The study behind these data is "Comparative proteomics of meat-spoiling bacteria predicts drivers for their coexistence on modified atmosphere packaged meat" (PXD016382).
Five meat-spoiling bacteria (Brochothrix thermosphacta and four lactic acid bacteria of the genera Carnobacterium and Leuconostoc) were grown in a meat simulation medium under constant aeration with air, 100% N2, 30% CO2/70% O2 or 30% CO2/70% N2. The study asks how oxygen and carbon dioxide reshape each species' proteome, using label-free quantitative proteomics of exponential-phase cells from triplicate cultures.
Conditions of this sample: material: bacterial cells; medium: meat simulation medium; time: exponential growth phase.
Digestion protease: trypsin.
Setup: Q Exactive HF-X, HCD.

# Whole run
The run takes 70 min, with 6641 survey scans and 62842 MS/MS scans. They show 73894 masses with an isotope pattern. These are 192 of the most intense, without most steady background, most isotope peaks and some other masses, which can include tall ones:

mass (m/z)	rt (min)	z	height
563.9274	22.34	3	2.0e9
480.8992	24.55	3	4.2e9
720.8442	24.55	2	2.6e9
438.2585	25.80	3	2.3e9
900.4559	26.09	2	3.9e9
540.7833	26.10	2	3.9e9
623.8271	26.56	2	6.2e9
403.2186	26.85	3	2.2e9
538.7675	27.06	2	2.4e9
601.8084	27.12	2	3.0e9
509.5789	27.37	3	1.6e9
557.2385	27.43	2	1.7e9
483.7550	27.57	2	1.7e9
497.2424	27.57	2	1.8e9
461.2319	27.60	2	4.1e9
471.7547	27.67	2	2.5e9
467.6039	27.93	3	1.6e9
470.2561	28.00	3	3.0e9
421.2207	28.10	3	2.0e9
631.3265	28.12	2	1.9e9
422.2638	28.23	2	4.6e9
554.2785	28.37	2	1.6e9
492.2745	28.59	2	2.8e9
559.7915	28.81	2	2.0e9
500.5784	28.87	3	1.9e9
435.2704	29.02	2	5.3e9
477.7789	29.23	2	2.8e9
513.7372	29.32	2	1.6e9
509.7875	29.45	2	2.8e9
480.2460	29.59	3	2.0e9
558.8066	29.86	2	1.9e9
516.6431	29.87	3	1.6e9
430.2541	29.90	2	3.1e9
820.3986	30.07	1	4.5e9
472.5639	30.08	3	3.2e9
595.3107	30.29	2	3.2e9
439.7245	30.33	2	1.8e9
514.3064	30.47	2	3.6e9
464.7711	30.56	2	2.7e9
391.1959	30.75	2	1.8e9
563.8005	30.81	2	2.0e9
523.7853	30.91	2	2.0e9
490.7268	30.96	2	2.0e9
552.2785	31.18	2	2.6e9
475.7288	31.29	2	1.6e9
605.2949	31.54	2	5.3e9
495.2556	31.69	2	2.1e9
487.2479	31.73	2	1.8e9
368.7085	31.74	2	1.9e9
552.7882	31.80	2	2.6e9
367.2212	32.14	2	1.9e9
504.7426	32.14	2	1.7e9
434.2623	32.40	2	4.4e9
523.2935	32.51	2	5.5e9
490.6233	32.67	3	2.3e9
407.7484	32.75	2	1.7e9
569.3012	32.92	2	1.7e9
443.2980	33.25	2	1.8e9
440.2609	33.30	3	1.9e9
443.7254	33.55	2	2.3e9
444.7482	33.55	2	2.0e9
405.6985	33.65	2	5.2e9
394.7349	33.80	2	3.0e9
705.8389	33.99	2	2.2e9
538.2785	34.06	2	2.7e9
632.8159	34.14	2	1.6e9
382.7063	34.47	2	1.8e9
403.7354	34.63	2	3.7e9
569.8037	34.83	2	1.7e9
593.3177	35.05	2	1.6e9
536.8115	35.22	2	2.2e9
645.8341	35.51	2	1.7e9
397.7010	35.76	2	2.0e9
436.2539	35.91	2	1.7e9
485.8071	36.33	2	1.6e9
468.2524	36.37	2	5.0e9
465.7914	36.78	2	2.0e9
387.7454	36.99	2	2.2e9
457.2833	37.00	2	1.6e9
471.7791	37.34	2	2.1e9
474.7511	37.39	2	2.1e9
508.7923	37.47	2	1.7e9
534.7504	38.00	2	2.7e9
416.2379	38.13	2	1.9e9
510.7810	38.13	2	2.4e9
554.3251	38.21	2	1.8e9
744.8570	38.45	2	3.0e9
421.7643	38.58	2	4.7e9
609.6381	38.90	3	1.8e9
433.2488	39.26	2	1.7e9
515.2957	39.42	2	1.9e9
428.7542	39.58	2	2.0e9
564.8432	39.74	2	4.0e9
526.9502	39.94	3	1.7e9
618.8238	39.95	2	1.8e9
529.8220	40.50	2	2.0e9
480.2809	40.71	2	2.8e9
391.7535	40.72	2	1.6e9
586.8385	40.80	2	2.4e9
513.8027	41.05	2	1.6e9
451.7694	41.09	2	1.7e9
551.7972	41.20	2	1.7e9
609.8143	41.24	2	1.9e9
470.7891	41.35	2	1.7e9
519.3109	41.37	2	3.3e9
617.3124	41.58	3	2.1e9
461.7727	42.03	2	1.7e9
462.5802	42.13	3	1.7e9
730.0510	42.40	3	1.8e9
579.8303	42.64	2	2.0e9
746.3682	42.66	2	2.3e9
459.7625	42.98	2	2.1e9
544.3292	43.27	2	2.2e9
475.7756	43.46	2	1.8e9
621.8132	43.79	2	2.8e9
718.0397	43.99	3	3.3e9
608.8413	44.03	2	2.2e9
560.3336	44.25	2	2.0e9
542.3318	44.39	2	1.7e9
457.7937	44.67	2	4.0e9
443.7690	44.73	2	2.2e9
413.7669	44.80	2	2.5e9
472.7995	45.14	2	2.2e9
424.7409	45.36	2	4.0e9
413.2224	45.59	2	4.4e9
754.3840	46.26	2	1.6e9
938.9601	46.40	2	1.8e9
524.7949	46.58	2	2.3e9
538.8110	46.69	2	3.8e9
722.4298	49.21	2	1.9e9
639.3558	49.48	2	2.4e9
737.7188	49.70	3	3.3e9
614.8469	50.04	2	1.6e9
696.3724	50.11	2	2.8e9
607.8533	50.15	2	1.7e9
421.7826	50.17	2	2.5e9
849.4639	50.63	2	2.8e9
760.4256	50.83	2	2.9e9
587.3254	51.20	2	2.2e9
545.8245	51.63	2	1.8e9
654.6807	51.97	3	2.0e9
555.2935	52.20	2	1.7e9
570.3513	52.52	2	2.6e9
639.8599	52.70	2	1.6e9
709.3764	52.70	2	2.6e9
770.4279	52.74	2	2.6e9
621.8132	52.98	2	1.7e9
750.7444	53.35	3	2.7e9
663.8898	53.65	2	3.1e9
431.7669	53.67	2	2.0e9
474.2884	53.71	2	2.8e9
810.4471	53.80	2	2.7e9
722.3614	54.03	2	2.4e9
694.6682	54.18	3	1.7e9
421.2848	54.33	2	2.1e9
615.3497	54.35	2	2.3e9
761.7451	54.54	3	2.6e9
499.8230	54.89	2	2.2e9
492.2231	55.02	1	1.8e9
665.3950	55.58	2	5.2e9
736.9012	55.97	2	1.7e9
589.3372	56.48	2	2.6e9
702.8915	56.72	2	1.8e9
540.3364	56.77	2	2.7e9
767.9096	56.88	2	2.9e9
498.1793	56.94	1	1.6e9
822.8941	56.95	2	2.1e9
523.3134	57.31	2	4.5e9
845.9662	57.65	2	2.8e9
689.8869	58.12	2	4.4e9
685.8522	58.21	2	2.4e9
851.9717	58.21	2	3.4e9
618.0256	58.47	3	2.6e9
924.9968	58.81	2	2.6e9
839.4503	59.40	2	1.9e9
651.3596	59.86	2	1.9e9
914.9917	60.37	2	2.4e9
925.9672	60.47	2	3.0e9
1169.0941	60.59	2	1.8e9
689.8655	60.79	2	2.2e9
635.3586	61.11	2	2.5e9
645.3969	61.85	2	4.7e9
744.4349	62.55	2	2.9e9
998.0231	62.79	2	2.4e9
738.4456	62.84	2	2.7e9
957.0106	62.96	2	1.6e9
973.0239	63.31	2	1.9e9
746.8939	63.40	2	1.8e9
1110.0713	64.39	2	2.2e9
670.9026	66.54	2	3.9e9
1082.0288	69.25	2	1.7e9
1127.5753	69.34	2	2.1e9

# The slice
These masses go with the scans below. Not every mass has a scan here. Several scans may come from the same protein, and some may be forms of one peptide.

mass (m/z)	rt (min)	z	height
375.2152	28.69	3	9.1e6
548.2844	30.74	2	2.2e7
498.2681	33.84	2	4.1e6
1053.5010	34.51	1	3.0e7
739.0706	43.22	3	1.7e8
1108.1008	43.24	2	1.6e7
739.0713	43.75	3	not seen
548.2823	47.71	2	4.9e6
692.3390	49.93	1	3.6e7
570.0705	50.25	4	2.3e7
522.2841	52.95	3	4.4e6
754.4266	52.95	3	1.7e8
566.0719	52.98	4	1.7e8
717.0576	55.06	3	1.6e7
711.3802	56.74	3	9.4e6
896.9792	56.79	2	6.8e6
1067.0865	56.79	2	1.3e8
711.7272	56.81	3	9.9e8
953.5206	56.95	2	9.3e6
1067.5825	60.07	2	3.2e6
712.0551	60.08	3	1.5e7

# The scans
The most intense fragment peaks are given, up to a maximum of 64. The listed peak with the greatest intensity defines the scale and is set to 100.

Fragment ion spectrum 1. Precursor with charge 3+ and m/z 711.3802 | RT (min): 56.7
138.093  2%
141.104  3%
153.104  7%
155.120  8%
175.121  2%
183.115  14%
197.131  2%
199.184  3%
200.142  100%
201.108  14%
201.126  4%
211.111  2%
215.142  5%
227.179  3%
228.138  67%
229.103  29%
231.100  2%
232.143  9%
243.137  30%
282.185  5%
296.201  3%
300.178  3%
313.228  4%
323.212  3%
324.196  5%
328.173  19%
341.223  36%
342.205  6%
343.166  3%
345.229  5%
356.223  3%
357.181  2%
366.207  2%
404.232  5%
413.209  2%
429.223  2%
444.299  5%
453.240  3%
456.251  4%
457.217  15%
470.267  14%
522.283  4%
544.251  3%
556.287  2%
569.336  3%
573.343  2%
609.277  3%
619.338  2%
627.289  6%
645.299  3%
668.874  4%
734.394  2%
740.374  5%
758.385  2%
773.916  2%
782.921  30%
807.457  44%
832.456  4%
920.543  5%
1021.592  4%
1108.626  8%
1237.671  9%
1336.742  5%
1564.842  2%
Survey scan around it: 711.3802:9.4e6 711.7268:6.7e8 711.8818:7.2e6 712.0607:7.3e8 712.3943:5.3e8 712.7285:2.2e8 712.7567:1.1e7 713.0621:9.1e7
Likeliest peptide: unassigned

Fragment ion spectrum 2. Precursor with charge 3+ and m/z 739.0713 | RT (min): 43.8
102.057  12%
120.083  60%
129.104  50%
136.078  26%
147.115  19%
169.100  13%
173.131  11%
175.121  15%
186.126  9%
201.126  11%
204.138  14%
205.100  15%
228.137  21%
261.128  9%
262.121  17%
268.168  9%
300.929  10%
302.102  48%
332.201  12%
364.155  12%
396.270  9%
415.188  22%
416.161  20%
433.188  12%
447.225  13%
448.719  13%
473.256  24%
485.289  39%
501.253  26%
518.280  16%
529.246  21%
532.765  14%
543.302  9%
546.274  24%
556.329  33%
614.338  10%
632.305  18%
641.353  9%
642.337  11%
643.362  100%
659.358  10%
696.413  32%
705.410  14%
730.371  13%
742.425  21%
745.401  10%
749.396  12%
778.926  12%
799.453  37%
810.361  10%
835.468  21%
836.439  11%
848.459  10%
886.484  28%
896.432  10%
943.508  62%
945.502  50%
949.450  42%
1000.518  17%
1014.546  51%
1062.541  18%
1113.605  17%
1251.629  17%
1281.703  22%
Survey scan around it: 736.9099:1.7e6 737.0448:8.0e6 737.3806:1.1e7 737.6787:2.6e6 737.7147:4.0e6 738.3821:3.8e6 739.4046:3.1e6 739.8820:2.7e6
Likeliest peptide: FGGGNILM(+15.99)KPAVAGSGVSAGGPVR, probability 99%
Source protein: Small ribosomal subunit protein uS5 (rpsE, A0AAW9JV27)
Peak identities: y7 = 643.362; y11 = 943.508; Imm-F = 120.083; y12 = 1014.546; y5 = 485.289; y9 = 799.453; y6 = 556.329; y10 = 886.484; b6 = 546.274; y15 = 1281.703; b6-NH3 = 529.246; y8 = 742.425; internal NI = 228.137; y18++ = 835.468; b5-NH3 = 416.161; b3 = 262.121; y13 = 1113.605; a6 = 518.280; y1 = 175.121; b2 = 205.100; y16++ = 705.410; internal PA = 169.100; b5 = 433.188; y17++ = 778.926; b7-NH3 = 642.337; b7 = 659.358; internal LM(+15.99) = 261.128; y15++ = 641.353; y3++ = 186.126; internal PAV = 268.168

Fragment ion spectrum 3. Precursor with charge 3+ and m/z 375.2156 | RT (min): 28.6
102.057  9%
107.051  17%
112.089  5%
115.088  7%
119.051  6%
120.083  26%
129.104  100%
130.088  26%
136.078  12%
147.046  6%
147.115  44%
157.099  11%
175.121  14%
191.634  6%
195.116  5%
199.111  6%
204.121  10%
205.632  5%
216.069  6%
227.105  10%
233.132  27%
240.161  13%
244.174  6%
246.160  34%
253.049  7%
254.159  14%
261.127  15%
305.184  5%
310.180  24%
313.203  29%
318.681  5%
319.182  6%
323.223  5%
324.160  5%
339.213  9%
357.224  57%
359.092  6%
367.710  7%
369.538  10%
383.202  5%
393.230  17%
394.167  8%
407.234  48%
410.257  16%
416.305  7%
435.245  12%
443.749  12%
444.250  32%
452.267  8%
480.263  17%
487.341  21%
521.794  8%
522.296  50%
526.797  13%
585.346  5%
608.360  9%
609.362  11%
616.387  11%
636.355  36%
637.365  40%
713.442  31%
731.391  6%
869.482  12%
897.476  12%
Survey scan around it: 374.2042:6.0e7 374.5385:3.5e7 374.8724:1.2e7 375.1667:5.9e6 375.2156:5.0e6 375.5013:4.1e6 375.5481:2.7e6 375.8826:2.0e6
Likeliest peptide: AQ(-17.03)EVPEAIRK, probability 70%
Source protein: Small ribosomal subunit protein uS5 (rpsE, A0AAW9JV27), if the peptide is right
Peak identities: y1-H2O = 129.104; y6++ = 357.224; y1 = 147.115; y6 = 713.442; y1-NH3 = 130.088; y4 = 487.341; y9++ = 526.797; y5 = 616.387; precursor-NH3+++ = 369.538; Imm-E = 102.057; b4-NH3 = 394.167; y3 = 416.305; y4++ = 244.174; Imm-R-NH3 = 112.089

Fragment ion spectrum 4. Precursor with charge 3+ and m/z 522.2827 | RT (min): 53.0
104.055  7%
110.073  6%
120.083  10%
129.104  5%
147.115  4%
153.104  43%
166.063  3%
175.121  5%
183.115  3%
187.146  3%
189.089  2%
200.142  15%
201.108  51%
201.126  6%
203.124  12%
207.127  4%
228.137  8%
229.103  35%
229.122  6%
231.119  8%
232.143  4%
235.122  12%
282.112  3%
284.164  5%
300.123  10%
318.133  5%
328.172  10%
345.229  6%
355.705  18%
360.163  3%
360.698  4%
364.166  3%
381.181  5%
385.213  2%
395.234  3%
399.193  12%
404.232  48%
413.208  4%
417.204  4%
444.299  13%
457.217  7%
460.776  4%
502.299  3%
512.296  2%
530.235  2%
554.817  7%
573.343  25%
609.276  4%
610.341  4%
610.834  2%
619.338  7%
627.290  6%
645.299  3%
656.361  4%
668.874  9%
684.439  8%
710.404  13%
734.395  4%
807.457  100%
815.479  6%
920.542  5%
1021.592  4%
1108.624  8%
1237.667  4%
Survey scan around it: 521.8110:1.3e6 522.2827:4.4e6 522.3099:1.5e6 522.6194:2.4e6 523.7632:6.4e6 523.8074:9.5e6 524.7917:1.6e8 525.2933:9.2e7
Likeliest peptide: PMVESTIPHEVIGR, probability 99%
Source protein: Small ribosomal subunit protein uS5 (rpsE, A0AAW9JV27)
Peak identities: y7 = 807.457; a2 = 201.108; y7++ = 404.232; b2 = 229.103; y5 = 573.343; y6++ = 355.705; y6 = 710.404; y4 = 444.299; internal PH = 235.122; internal MV-CO = 203.124; internal EST-H2O = 300.123; b3 = 328.172; y12++ = 668.874; internal MV = 231.119; y10 = 1108.624; y11++ = 619.338; Imm-M = 104.055; y10++ = 554.817; b4 = 457.217; Imm-H = 110.073; internal VE = 229.122; b6-H2O = 627.290; internal VE-CO = 201.126; y3 = 345.229; internal EST = 318.133; y8 = 920.542; y1 = 175.121; y9 = 1021.592; y2 = 232.143; y13++ = 734.395; y11 = 1237.667; internal VEST = 417.204; internal PH-CO = 207.127; y8++ = 460.776; internal MVE = 360.163; internal PHE = 364.166; b6 = 645.299; y9-H2O++ = 502.299; internal ST = 189.089

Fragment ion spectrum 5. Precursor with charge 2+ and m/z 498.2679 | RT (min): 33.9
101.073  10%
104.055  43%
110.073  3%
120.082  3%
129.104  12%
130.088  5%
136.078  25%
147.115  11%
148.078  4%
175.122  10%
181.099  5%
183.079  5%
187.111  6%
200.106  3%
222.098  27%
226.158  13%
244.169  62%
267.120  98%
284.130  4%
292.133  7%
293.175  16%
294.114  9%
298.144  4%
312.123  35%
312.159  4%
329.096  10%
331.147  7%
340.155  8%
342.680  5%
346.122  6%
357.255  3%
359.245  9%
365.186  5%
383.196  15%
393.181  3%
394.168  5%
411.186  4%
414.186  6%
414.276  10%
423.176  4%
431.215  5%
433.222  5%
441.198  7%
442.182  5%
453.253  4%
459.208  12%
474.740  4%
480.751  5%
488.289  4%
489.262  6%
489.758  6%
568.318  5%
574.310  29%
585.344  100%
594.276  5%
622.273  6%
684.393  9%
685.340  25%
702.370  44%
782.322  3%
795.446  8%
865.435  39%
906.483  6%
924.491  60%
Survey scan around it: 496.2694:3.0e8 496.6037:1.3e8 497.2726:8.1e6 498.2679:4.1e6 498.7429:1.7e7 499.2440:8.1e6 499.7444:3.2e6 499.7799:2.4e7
Likeliest peptide: AQ(-17.03)EVPEAIR, probability 75%
Source protein: Small ribosomal subunit protein uS5 (rpsE, A0AAW9JV27), if the peptide is right
Peak identities: y5 = 585.344; y8 = 924.491; b3 = 312.123; y5++ = 293.175; y1 = 175.122; b3-H2O = 294.114; y3 = 359.245; y7-H2O = 795.446; internal Q(-17.03)EV = 340.155; precursor-H2O++ = 489.262; y8-H2O = 906.483; precursor-NH3++ = 489.758; b4-NH3 = 394.168; b2 = 183.079; y5-NH3 = 568.318; internal PEA = 298.144; a3 = 284.130; y4 = 488.289; b4-H2O = 393.181

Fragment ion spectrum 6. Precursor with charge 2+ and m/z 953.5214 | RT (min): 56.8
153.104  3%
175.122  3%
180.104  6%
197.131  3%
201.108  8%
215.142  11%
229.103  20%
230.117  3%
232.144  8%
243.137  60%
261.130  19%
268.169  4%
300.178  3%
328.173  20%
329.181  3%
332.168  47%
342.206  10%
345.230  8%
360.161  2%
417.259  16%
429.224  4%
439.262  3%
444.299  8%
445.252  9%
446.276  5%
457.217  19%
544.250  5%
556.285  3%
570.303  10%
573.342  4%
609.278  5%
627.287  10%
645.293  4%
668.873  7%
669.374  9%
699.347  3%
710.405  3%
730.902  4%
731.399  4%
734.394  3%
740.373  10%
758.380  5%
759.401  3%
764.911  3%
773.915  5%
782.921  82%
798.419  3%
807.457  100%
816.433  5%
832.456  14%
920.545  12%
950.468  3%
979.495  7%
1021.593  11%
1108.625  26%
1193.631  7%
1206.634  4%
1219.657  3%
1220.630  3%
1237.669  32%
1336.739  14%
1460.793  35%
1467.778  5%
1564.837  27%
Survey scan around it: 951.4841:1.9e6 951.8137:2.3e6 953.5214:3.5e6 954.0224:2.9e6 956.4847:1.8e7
Relative to scan 4, the neutral mass is about 341.20 Da heavier. The peaks in common include that scan's y6, y7, y8, y9, y10, y11, y12++ and y13++. Shifted by that mass: that scan's b2 to 570.303 (b5 here), b3 to 669.374 (b6 here), b4 to 798.419 (b7 here).
Likeliest peptide: IEVPMVESTIPHEVIGR, probability 99%
Source protein: Small ribosomal subunit protein uS5 (rpsE, A0AAW9JV27)
Peak identities: y7 = 807.457; y14++ = 782.921; b2 = 243.137; y11 = 1237.669; y14 = 1564.837; y10 = 1108.625; internal VPM = 328.173; internal PM = 229.103; internal EVPM = 457.217; y15++ = 832.456; y12 = 1336.739; y8 = 920.545; y9 = 1021.593; a2 = 215.142; b3 = 342.206; b5 = 570.303; b6 = 669.374; y2 = 232.144; internal PM-CO = 201.108; y4 = 444.299; y3 = 345.230; y12++ = 668.873; y13 = 1467.778; internal PMVES = 544.250; y14-H2O++ = 773.915; y5 = 573.342; internal VP = 197.131; y6 = 710.405; y1 = 175.122; b7 = 798.419; b4 = 439.262; y13++ = 734.394; y11-H2O = 1219.657; internal MVE = 360.161

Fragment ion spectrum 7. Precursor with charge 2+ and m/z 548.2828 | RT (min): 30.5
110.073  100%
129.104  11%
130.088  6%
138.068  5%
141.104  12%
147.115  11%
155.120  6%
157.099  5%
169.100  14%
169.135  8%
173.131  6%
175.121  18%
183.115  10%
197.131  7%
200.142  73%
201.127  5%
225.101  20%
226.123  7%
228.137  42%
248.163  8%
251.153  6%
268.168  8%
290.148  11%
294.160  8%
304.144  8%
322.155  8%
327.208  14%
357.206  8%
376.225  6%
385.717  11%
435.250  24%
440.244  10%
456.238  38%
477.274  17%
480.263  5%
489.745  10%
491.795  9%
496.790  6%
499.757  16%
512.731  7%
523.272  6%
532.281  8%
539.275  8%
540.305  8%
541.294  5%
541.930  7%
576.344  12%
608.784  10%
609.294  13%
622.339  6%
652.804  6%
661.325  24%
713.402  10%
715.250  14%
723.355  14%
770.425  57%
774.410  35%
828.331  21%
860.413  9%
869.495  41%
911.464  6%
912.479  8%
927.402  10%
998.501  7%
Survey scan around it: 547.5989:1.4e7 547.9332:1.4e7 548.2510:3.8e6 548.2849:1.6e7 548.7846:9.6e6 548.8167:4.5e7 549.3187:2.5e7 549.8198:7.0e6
Likeliest peptide: PSHLELEDR, probability 99%
Source protein: Small ribosomal subunit protein uS5 (rpsE, A0AAW9JV27)
Peak identities: Imm-H = 110.073; y7++ = 456.238; y6 = 774.410; y5 = 661.325; y1 = 175.121; y8++ = 499.757; y2 = 290.148; b3 = 322.155; b3-H2O = 304.144; y4 = 532.281; precursor-H2O++ = 539.275; a3 = 294.160; y8 = 998.501; y7 = 911.464; a2 = 157.099

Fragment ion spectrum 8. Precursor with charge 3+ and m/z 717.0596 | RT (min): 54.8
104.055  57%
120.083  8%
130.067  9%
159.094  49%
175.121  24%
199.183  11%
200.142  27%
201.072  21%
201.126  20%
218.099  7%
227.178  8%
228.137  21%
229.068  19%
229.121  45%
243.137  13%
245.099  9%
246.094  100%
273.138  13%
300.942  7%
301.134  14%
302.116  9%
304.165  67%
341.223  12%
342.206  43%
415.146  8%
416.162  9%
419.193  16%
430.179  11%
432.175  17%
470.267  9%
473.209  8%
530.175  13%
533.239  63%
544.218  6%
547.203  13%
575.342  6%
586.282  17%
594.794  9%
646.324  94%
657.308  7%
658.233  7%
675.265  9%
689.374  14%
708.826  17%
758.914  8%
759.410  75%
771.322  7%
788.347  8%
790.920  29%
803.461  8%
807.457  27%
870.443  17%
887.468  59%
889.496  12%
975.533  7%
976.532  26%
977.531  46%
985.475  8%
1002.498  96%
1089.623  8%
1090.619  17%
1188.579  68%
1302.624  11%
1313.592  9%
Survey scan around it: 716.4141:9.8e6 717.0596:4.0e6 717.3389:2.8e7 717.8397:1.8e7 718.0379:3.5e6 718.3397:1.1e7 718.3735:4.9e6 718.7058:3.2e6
Likeliest peptide: NLIEVPM(+15.99)VESTIPHEVIGR, probability 90%
Source protein: Small ribosomal subunit protein uS5 (rpsE, A0AAW9JV27)
Peak identities: Imm-M = 104.055; y14++ = 790.920; y7 = 807.457; a2 = 200.142; y1 = 175.121; b2 = 228.137; y10-H2O = 1090.619; b3 = 341.223; b4 = 470.267; y14-CH4SO++ = 758.914
Probably co-isolated: MNWDQLLNDER (2+), giving b2 = 246.094; y2 = 304.165; y3 = 419.193; b3 = 432.175; y4 = 533.239; b4 = 547.203; y5 = 646.324; b5 = 675.265; y6 = 759.410; b6 = 788.347; y7 = 887.468; y8 = 1002.498; y9 = 1188.579; y10 = 1302.624

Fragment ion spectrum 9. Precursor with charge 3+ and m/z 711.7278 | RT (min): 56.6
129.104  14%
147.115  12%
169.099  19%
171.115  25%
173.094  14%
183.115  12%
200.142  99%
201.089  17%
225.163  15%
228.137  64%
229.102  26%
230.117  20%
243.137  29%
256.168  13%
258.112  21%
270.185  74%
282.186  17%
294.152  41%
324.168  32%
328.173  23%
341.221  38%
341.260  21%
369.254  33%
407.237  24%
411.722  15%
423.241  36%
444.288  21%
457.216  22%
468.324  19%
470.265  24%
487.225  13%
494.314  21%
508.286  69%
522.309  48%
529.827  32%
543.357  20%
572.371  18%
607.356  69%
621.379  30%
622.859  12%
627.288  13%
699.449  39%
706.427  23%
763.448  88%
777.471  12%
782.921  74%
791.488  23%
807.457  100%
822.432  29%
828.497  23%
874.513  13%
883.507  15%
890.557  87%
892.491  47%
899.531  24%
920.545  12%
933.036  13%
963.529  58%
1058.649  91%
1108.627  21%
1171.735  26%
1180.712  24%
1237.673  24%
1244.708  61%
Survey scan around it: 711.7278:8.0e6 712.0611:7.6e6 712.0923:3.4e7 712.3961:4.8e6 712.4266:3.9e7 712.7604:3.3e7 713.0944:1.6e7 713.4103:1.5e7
Compared with scan 8, the neutral mass is about 16.00 Da lighter. The peaks in common include that scan's b2, b3, b4 and y7. Moved by the same mass, divided by the ion's charge: scan 8's y14++ to 782.921.
Likeliest peptide: NLIEVPMVESTIPHEVIGR, probability 99%
Source protein: Small ribosomal subunit protein uS5 (rpsE, A0AAW9JV27)
Peak identities: y7 = 807.457; a2 = 200.142; y14++ = 782.921; b2 = 228.137; b3 = 341.221; b4 = 470.265; y11 = 1237.673; internal VPM = 328.173; internal EVPM = 457.216; y10 = 1108.627; y8 = 920.545
Probably co-isolated: LGVVVVSHVPAIAEGVVTLM(+15.99)K (3+), giving y1 = 147.115; b2 = 171.115; b3 = 270.185; y2 = 294.152; b4 = 369.254; y3 = 407.237; b5 = 468.324; y4 = 508.286; y5 = 607.356; y6 = 706.427; y7 = 763.448; b8 = 791.488; b9 = 890.557; y8 = 892.491; y9 = 963.529; b11 = 1058.649; b12 = 1171.735; y12 = 1244.708

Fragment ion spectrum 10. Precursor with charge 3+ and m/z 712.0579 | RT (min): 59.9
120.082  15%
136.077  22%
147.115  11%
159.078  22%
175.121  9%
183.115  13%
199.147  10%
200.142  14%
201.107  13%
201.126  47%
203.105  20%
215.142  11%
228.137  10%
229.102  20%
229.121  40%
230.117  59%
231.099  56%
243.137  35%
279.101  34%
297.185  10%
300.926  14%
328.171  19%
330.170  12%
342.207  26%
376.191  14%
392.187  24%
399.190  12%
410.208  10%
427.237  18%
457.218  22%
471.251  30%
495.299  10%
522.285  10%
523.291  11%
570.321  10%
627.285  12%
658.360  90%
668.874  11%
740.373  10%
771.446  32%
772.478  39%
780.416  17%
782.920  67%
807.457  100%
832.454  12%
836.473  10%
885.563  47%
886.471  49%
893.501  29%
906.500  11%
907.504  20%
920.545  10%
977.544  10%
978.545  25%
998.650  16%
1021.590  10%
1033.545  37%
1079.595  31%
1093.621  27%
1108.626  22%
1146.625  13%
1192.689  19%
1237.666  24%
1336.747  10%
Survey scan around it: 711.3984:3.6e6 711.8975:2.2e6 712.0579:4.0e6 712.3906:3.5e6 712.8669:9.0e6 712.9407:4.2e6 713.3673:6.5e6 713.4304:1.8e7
Relative to scan 9, this peptide measures about 0.99 Da heavier. The peaks in common include scan 9's y7, y8, y10, y11 and y14++. Shifted by that mass: that scan's b2 to 229.121, b3 to 342.207, b4 to 471.251.
Likeliest peptide: N(+0.98)LIEVPMVESTIPHEVIGR, probability 98%
Source protein: Small ribosomal subunit protein uS5 (rpsE, A0AAW9JV27)
Peak identities: y7 = 807.457; y14++ = 782.920; b16-H2O++ = 886.471; a2 = 201.126; b2 = 229.121; b4 = 471.251; b3 = 342.207; y11 = 1237.666; internal EVPM = 457.218; y10 = 1108.626; internal VPM = 328.171; y15++ = 832.454; y12++ = 668.874; y12 = 1336.747; y8 = 920.545; b5 = 570.321; y9 = 1021.590; y1 = 175.121

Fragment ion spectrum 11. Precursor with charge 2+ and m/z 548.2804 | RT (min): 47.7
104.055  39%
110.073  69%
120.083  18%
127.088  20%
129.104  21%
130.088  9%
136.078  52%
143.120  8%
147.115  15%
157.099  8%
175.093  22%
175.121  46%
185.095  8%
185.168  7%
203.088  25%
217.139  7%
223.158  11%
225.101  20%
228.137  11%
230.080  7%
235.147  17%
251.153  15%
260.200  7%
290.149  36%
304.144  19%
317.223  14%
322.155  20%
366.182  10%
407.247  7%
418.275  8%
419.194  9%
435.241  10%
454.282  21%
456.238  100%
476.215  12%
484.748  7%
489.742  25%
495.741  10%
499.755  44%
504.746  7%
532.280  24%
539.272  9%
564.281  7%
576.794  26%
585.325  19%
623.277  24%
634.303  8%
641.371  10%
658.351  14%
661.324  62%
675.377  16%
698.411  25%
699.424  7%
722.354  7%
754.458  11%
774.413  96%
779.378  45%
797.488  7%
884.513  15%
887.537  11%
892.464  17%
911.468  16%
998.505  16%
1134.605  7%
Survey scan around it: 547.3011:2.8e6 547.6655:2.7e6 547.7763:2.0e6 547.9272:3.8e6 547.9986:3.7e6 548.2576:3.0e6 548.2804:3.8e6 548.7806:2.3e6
Same precursor as scan 7, but 17 min later. Recurring here: scan 7's y2, y4, y5, y6, y7, y7++, y8 and y8++.
Likeliest peptide: PSHLELEDR, probability 99%
Source protein: Small ribosomal subunit protein uS5 (rpsE, A0AAW9JV27)
Peak identities: y7++ = 456.238; y6 = 774.413; Imm-H = 110.073; y5 = 661.324; y1 = 175.121; y8++ = 499.755; y2 = 290.149; y4 = 532.280; b3 = 322.155; internal SH = 225.101; b3-H2O = 304.144; y7 = 911.468; y8 = 998.505; internal HL = 251.153; internal HL-CO = 223.158; b4 = 435.241; precursor-H2O++ = 539.272; y3 = 419.194; a2 = 157.099; b2 = 185.095; b5 = 564.281; a4 = 407.247

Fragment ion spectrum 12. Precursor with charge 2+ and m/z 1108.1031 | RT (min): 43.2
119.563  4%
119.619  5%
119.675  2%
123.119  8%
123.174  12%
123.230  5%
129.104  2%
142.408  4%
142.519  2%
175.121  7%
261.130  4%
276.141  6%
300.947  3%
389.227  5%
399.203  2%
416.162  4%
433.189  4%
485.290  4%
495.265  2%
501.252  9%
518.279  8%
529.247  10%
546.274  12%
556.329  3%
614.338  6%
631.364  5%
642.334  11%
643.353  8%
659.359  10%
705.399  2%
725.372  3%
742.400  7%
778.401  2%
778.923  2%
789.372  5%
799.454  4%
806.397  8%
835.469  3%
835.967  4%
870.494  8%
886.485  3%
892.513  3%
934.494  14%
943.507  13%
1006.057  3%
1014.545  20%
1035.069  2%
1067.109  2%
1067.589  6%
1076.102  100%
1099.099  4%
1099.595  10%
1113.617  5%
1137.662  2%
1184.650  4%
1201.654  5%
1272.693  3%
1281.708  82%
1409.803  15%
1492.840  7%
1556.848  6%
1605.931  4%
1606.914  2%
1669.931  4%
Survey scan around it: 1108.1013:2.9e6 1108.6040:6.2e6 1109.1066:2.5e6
Same neutral mass as scan 2, at another charge. Shared peaks include scan 2's y10, y11, y12, y13, y15, y16++, y17++ and y18++.
Likeliest peptide: FGGGNILM(+15.99)KPAVAGSGVSAGGPVR, probability 99%
Source protein: Small ribosomal subunit protein uS5 (rpsE, A0AAW9JV27)
Peak identities: precursor-CH4SO++ = 1076.102; y15 = 1281.708; y12 = 1014.545; y16 = 1409.803; b9 = 934.494; y11 = 943.507; b6 = 546.274; b7-NH3 = 642.334; b6-NH3 = 529.247; precursor-NH3++ = 1099.595; b7 = 659.359; b8 = 806.397; a6 = 518.279; b9-CH4SO = 870.494; b8-CH4SO = 742.400; y17-CH4SO = 1492.840; y1 = 175.121; y17 = 1556.848; internal M(+15.99)K = 276.141; b8-NH3 = 789.372; internal LM(+15.99)K = 389.227; y13 = 1113.617; a7 = 631.364; b12 = 1201.654; internal LM(+15.99) = 261.130; y18++ iso1 = 835.967; b5 = 433.189; b5-NH3 = 416.162; precursor-H2O++ = 1099.099; y5 = 485.290; y18 = 1669.931; y18-CH4SO = 1605.931; y9 = 799.454; y14 = 1184.650; y18++ = 835.469; b13 = 1272.693; y6 = 556.329; y10 = 886.485; y22++ = 1006.057; y17++ = 778.923; b12-CH4SO = 1137.662; y16++ = 705.399; a8 = 778.401

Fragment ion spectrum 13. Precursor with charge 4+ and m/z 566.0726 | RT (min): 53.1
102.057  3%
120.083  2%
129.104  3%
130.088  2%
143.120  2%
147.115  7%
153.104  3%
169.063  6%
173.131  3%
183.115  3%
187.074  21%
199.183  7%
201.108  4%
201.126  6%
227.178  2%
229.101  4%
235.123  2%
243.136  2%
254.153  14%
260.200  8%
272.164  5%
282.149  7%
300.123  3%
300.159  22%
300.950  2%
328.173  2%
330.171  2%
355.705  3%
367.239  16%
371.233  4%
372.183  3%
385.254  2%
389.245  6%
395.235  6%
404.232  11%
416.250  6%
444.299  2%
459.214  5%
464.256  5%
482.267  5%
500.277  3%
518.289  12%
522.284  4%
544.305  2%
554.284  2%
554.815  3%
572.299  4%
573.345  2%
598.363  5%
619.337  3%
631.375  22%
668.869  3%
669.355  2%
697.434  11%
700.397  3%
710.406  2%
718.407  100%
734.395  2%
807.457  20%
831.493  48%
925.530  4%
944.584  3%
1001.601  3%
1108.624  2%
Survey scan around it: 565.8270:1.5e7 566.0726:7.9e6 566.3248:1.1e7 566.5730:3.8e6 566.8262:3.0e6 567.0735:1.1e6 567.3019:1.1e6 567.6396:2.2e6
Against scan 9, this peptide measures about 128.10 Da heavier. Shared peaks include scan 9's y7 and y10. Shifted by that mass: scan 9's b4 to 598.363 (b5 here).
Likeliest peptide: KNLIEVPMVESTIPHEVIGR, probability 99%
Source protein: Small ribosomal subunit protein uS5 (rpsE, A0AAW9JV27)
Peak identities: y7 = 807.457; b6 = 697.434; y7++ = 404.232; b5 = 598.363; y14+++ = 522.284; b8 = 925.530; y11++ = 619.337; Imm-E = 102.057; y10++ = 554.815; y12++ = 668.869; y6++ = 355.705; y5 = 573.345; y4 = 444.299; y6 = 710.406; y10 = 1108.624; y13++ = 734.395

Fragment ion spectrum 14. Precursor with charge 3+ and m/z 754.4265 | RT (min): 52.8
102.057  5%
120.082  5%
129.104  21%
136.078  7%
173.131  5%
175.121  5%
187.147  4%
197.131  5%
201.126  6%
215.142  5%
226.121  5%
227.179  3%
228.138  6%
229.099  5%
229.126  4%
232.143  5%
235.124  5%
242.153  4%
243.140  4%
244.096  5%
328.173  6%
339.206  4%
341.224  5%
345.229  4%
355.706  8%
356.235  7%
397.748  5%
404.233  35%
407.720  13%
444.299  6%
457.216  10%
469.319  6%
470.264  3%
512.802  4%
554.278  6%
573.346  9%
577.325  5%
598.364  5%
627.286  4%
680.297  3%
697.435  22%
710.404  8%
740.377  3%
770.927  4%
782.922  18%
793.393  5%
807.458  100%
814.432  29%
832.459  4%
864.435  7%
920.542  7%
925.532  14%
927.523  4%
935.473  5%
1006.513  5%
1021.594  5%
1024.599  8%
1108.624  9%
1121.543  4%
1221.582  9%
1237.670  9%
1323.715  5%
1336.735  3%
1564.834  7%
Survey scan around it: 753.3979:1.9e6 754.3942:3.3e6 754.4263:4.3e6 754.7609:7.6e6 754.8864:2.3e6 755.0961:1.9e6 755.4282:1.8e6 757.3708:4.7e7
The same neutral mass as scan 13, in a different charge state and at about the same time. The peaks in common include scan 13's b8, y4, y5, y6, y6++, y7, y7++ and y10.
Likeliest peptide: KNLIEVPMVESTIPHEVIGR, probability 99%
Source protein: Small ribosomal subunit protein uS5 (rpsE, A0AAW9JV27)
Peak identities: y7 = 807.458; y7++ = 404.233; b6 = 697.435; y14++ = 782.922; b8 = 925.532; internal EVPM = 457.216; y11 = 1237.670; y5 = 573.346; y10 = 1108.624; y6++ = 355.706; b9 = 1024.599; y6 = 710.404; y8 = 920.542; b3 = 356.235; y14 = 1564.834; internal VPM = 328.173; internal NL = 228.138; b4 = 469.319; y4 = 444.299; internal VP = 197.131; y9 = 1021.594; b5 = 598.364; b10++ = 577.325; Imm-E = 102.057; b2-NH3 = 226.121; b7++ = 397.748; internal TI = 215.142; internal PH = 235.124; internal NLI = 341.224; b12-H2O = 1323.715; y2 = 232.143; y1 = 175.121; b9++ = 512.802; internal TI-CO = 187.147; y15++ = 832.459; b3-NH3 = 339.206; y3 = 345.229; internal LI = 227.179; internal NLIE = 470.264; y12 = 1336.735

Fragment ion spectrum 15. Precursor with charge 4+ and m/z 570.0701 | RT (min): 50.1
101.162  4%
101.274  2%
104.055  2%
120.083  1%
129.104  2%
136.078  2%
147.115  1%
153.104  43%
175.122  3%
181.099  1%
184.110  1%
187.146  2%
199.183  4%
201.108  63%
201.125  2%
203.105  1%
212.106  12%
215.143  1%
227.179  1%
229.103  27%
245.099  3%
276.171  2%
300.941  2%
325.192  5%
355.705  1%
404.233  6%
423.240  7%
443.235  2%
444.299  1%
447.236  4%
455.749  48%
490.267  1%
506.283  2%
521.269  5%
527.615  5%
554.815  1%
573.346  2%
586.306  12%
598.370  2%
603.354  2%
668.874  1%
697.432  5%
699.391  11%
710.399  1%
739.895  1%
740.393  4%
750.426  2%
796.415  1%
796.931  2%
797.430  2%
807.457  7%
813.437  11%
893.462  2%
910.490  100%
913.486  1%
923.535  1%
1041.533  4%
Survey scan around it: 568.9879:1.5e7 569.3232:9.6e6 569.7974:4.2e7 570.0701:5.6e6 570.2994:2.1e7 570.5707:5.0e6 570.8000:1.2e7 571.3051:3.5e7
Against scan 13, this peptide measures about 15.99 Da heavier. Recurring here: scan 13's y4, y5, y6, y6++, y7, y7++, y10++ and y12++. Shifted by that mass, divided by the ion's charge: scan 13's y14+++ to 527.615.
Likeliest peptide: KNLIEVPM(+15.99)VESTIPHEVIGR, probability 90%
Source protein: Small ribosomal subunit protein uS5 (rpsE, A0AAW9JV27)
Peak identities: y7 = 807.457; y7++ = 404.233; y14+++ = 527.615; b6 = 697.432; y1 = 175.122; b5 = 598.370; y5 = 573.346; Imm-M = 104.055; y6 = 710.399; y12++ = 668.874; y6++ = 355.705; y4 = 444.299; y10++ = 554.815

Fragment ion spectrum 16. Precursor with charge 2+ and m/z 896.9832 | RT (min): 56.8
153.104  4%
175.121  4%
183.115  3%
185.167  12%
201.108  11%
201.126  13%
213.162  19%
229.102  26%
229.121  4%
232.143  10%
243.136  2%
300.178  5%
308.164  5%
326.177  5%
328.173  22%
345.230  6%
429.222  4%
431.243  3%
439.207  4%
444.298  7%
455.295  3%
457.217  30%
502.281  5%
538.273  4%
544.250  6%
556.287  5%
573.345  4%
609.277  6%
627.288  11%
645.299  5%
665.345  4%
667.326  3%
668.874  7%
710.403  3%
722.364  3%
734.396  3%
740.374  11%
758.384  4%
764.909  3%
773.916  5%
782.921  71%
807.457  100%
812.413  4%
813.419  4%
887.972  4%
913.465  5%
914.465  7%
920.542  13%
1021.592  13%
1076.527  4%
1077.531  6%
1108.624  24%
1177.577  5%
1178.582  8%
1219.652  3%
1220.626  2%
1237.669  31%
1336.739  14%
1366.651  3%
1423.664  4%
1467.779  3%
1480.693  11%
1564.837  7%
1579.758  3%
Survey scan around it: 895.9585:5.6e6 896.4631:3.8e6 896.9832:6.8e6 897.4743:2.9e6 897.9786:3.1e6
Relative to scan 6, this peptide measures about 113.08 Da lighter. Shared peaks include scan 6's y10, y11, y12, y12++, y13, y13++, y14 and y14++. Moved by the same mass: scan 6's b4 to 326.177 (b3 here), b5 to 457.217 (b4 here), b6 to 556.287 (b5 here).
Likeliest peptide: EVPMVESTIPHEVIGR, probability 99%
Source protein: Small ribosomal subunit protein uS5 (rpsE, A0AAW9JV27)
Peak identities: y7 = 807.457; y14++ = 782.921; y11 = 1237.669; b4 = 457.217; internal PM = 229.102; y10 = 1108.624; internal VPM = 328.173; internal VI = 213.162; y12 = 1336.739; y9 = 1021.592; y8 = 920.542; a2 = 201.126; internal VI-CO = 185.167; internal PM-CO = 201.108; y2 = 232.143; y14 = 1564.837; y12++ = 668.874; y4 = 444.298; y3 = 345.230; internal PMVES = 544.250; b3 = 326.177; y14-H2O++ = 773.916; b5 = 556.287; internal PMVEST = 645.299; b3-H2O = 308.164; b4-H2O = 439.207; b2 = 229.121; precursor-H2O++ = 887.972; b5-H2O = 538.273; a4 = 429.222; y1 = 175.121; y5 = 573.345; y13 = 1467.779; y6 = 710.403; b6-H2O = 667.326; y13++ = 734.396; y11-H2O = 1219.652

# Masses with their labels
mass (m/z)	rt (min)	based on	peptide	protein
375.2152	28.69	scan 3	AQ(-17.03)EVPEAIRK (uncertain)	rpsE, if the peptide is right
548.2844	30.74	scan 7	PSHLELEDR	rpsE
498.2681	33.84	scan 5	AQ(-17.03)EVPEAIR (uncertain)	rpsE, if the peptide is right
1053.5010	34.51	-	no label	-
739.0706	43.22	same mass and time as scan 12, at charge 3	FGGGNILM(+15.99)KPAVAGSGVSAGGPVR	rpsE
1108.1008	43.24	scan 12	FGGGNILM(+15.99)KPAVAGSGVSAGGPVR	rpsE
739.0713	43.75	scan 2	FGGGNILM(+15.99)KPAVAGSGVSAGGPVR	rpsE
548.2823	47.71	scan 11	PSHLELEDR	rpsE
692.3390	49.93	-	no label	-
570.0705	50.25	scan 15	KNLIEVPM(+15.99)VESTIPHEVIGR	rpsE
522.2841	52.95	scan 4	PMVESTIPHEVIGR	rpsE
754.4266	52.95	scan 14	KNLIEVPMVESTIPHEVIGR	rpsE
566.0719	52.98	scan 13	KNLIEVPMVESTIPHEVIGR	rpsE
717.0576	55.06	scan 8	NLIEVPM(+15.99)VESTIPHEVIGR	rpsE
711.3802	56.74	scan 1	no label	-
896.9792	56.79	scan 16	EVPMVESTIPHEVIGR	rpsE
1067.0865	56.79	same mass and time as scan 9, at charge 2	NLIEVPMVESTIPHEVIGR	rpsE
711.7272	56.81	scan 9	NLIEVPMVESTIPHEVIGR	rpsE
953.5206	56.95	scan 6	IEVPMVESTIPHEVIGR	rpsE
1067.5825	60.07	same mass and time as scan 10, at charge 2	N(+0.98)LIEVPMVESTIPHEVIGR	rpsE
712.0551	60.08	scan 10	N(+0.98)LIEVPMVESTIPHEVIGR	rpsE

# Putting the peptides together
- Scans 2, 4, 6, 7, 8, 9, 10, 11, 12, 13, 14, 15 and 16: 7 peptides of Small ribosomal subunit protein uS5 (rpsE, A0AAW9JV27). These scans cover residues 6-14 and 69-112 of its 166 residues. Scans 3 and 5 may belong here too.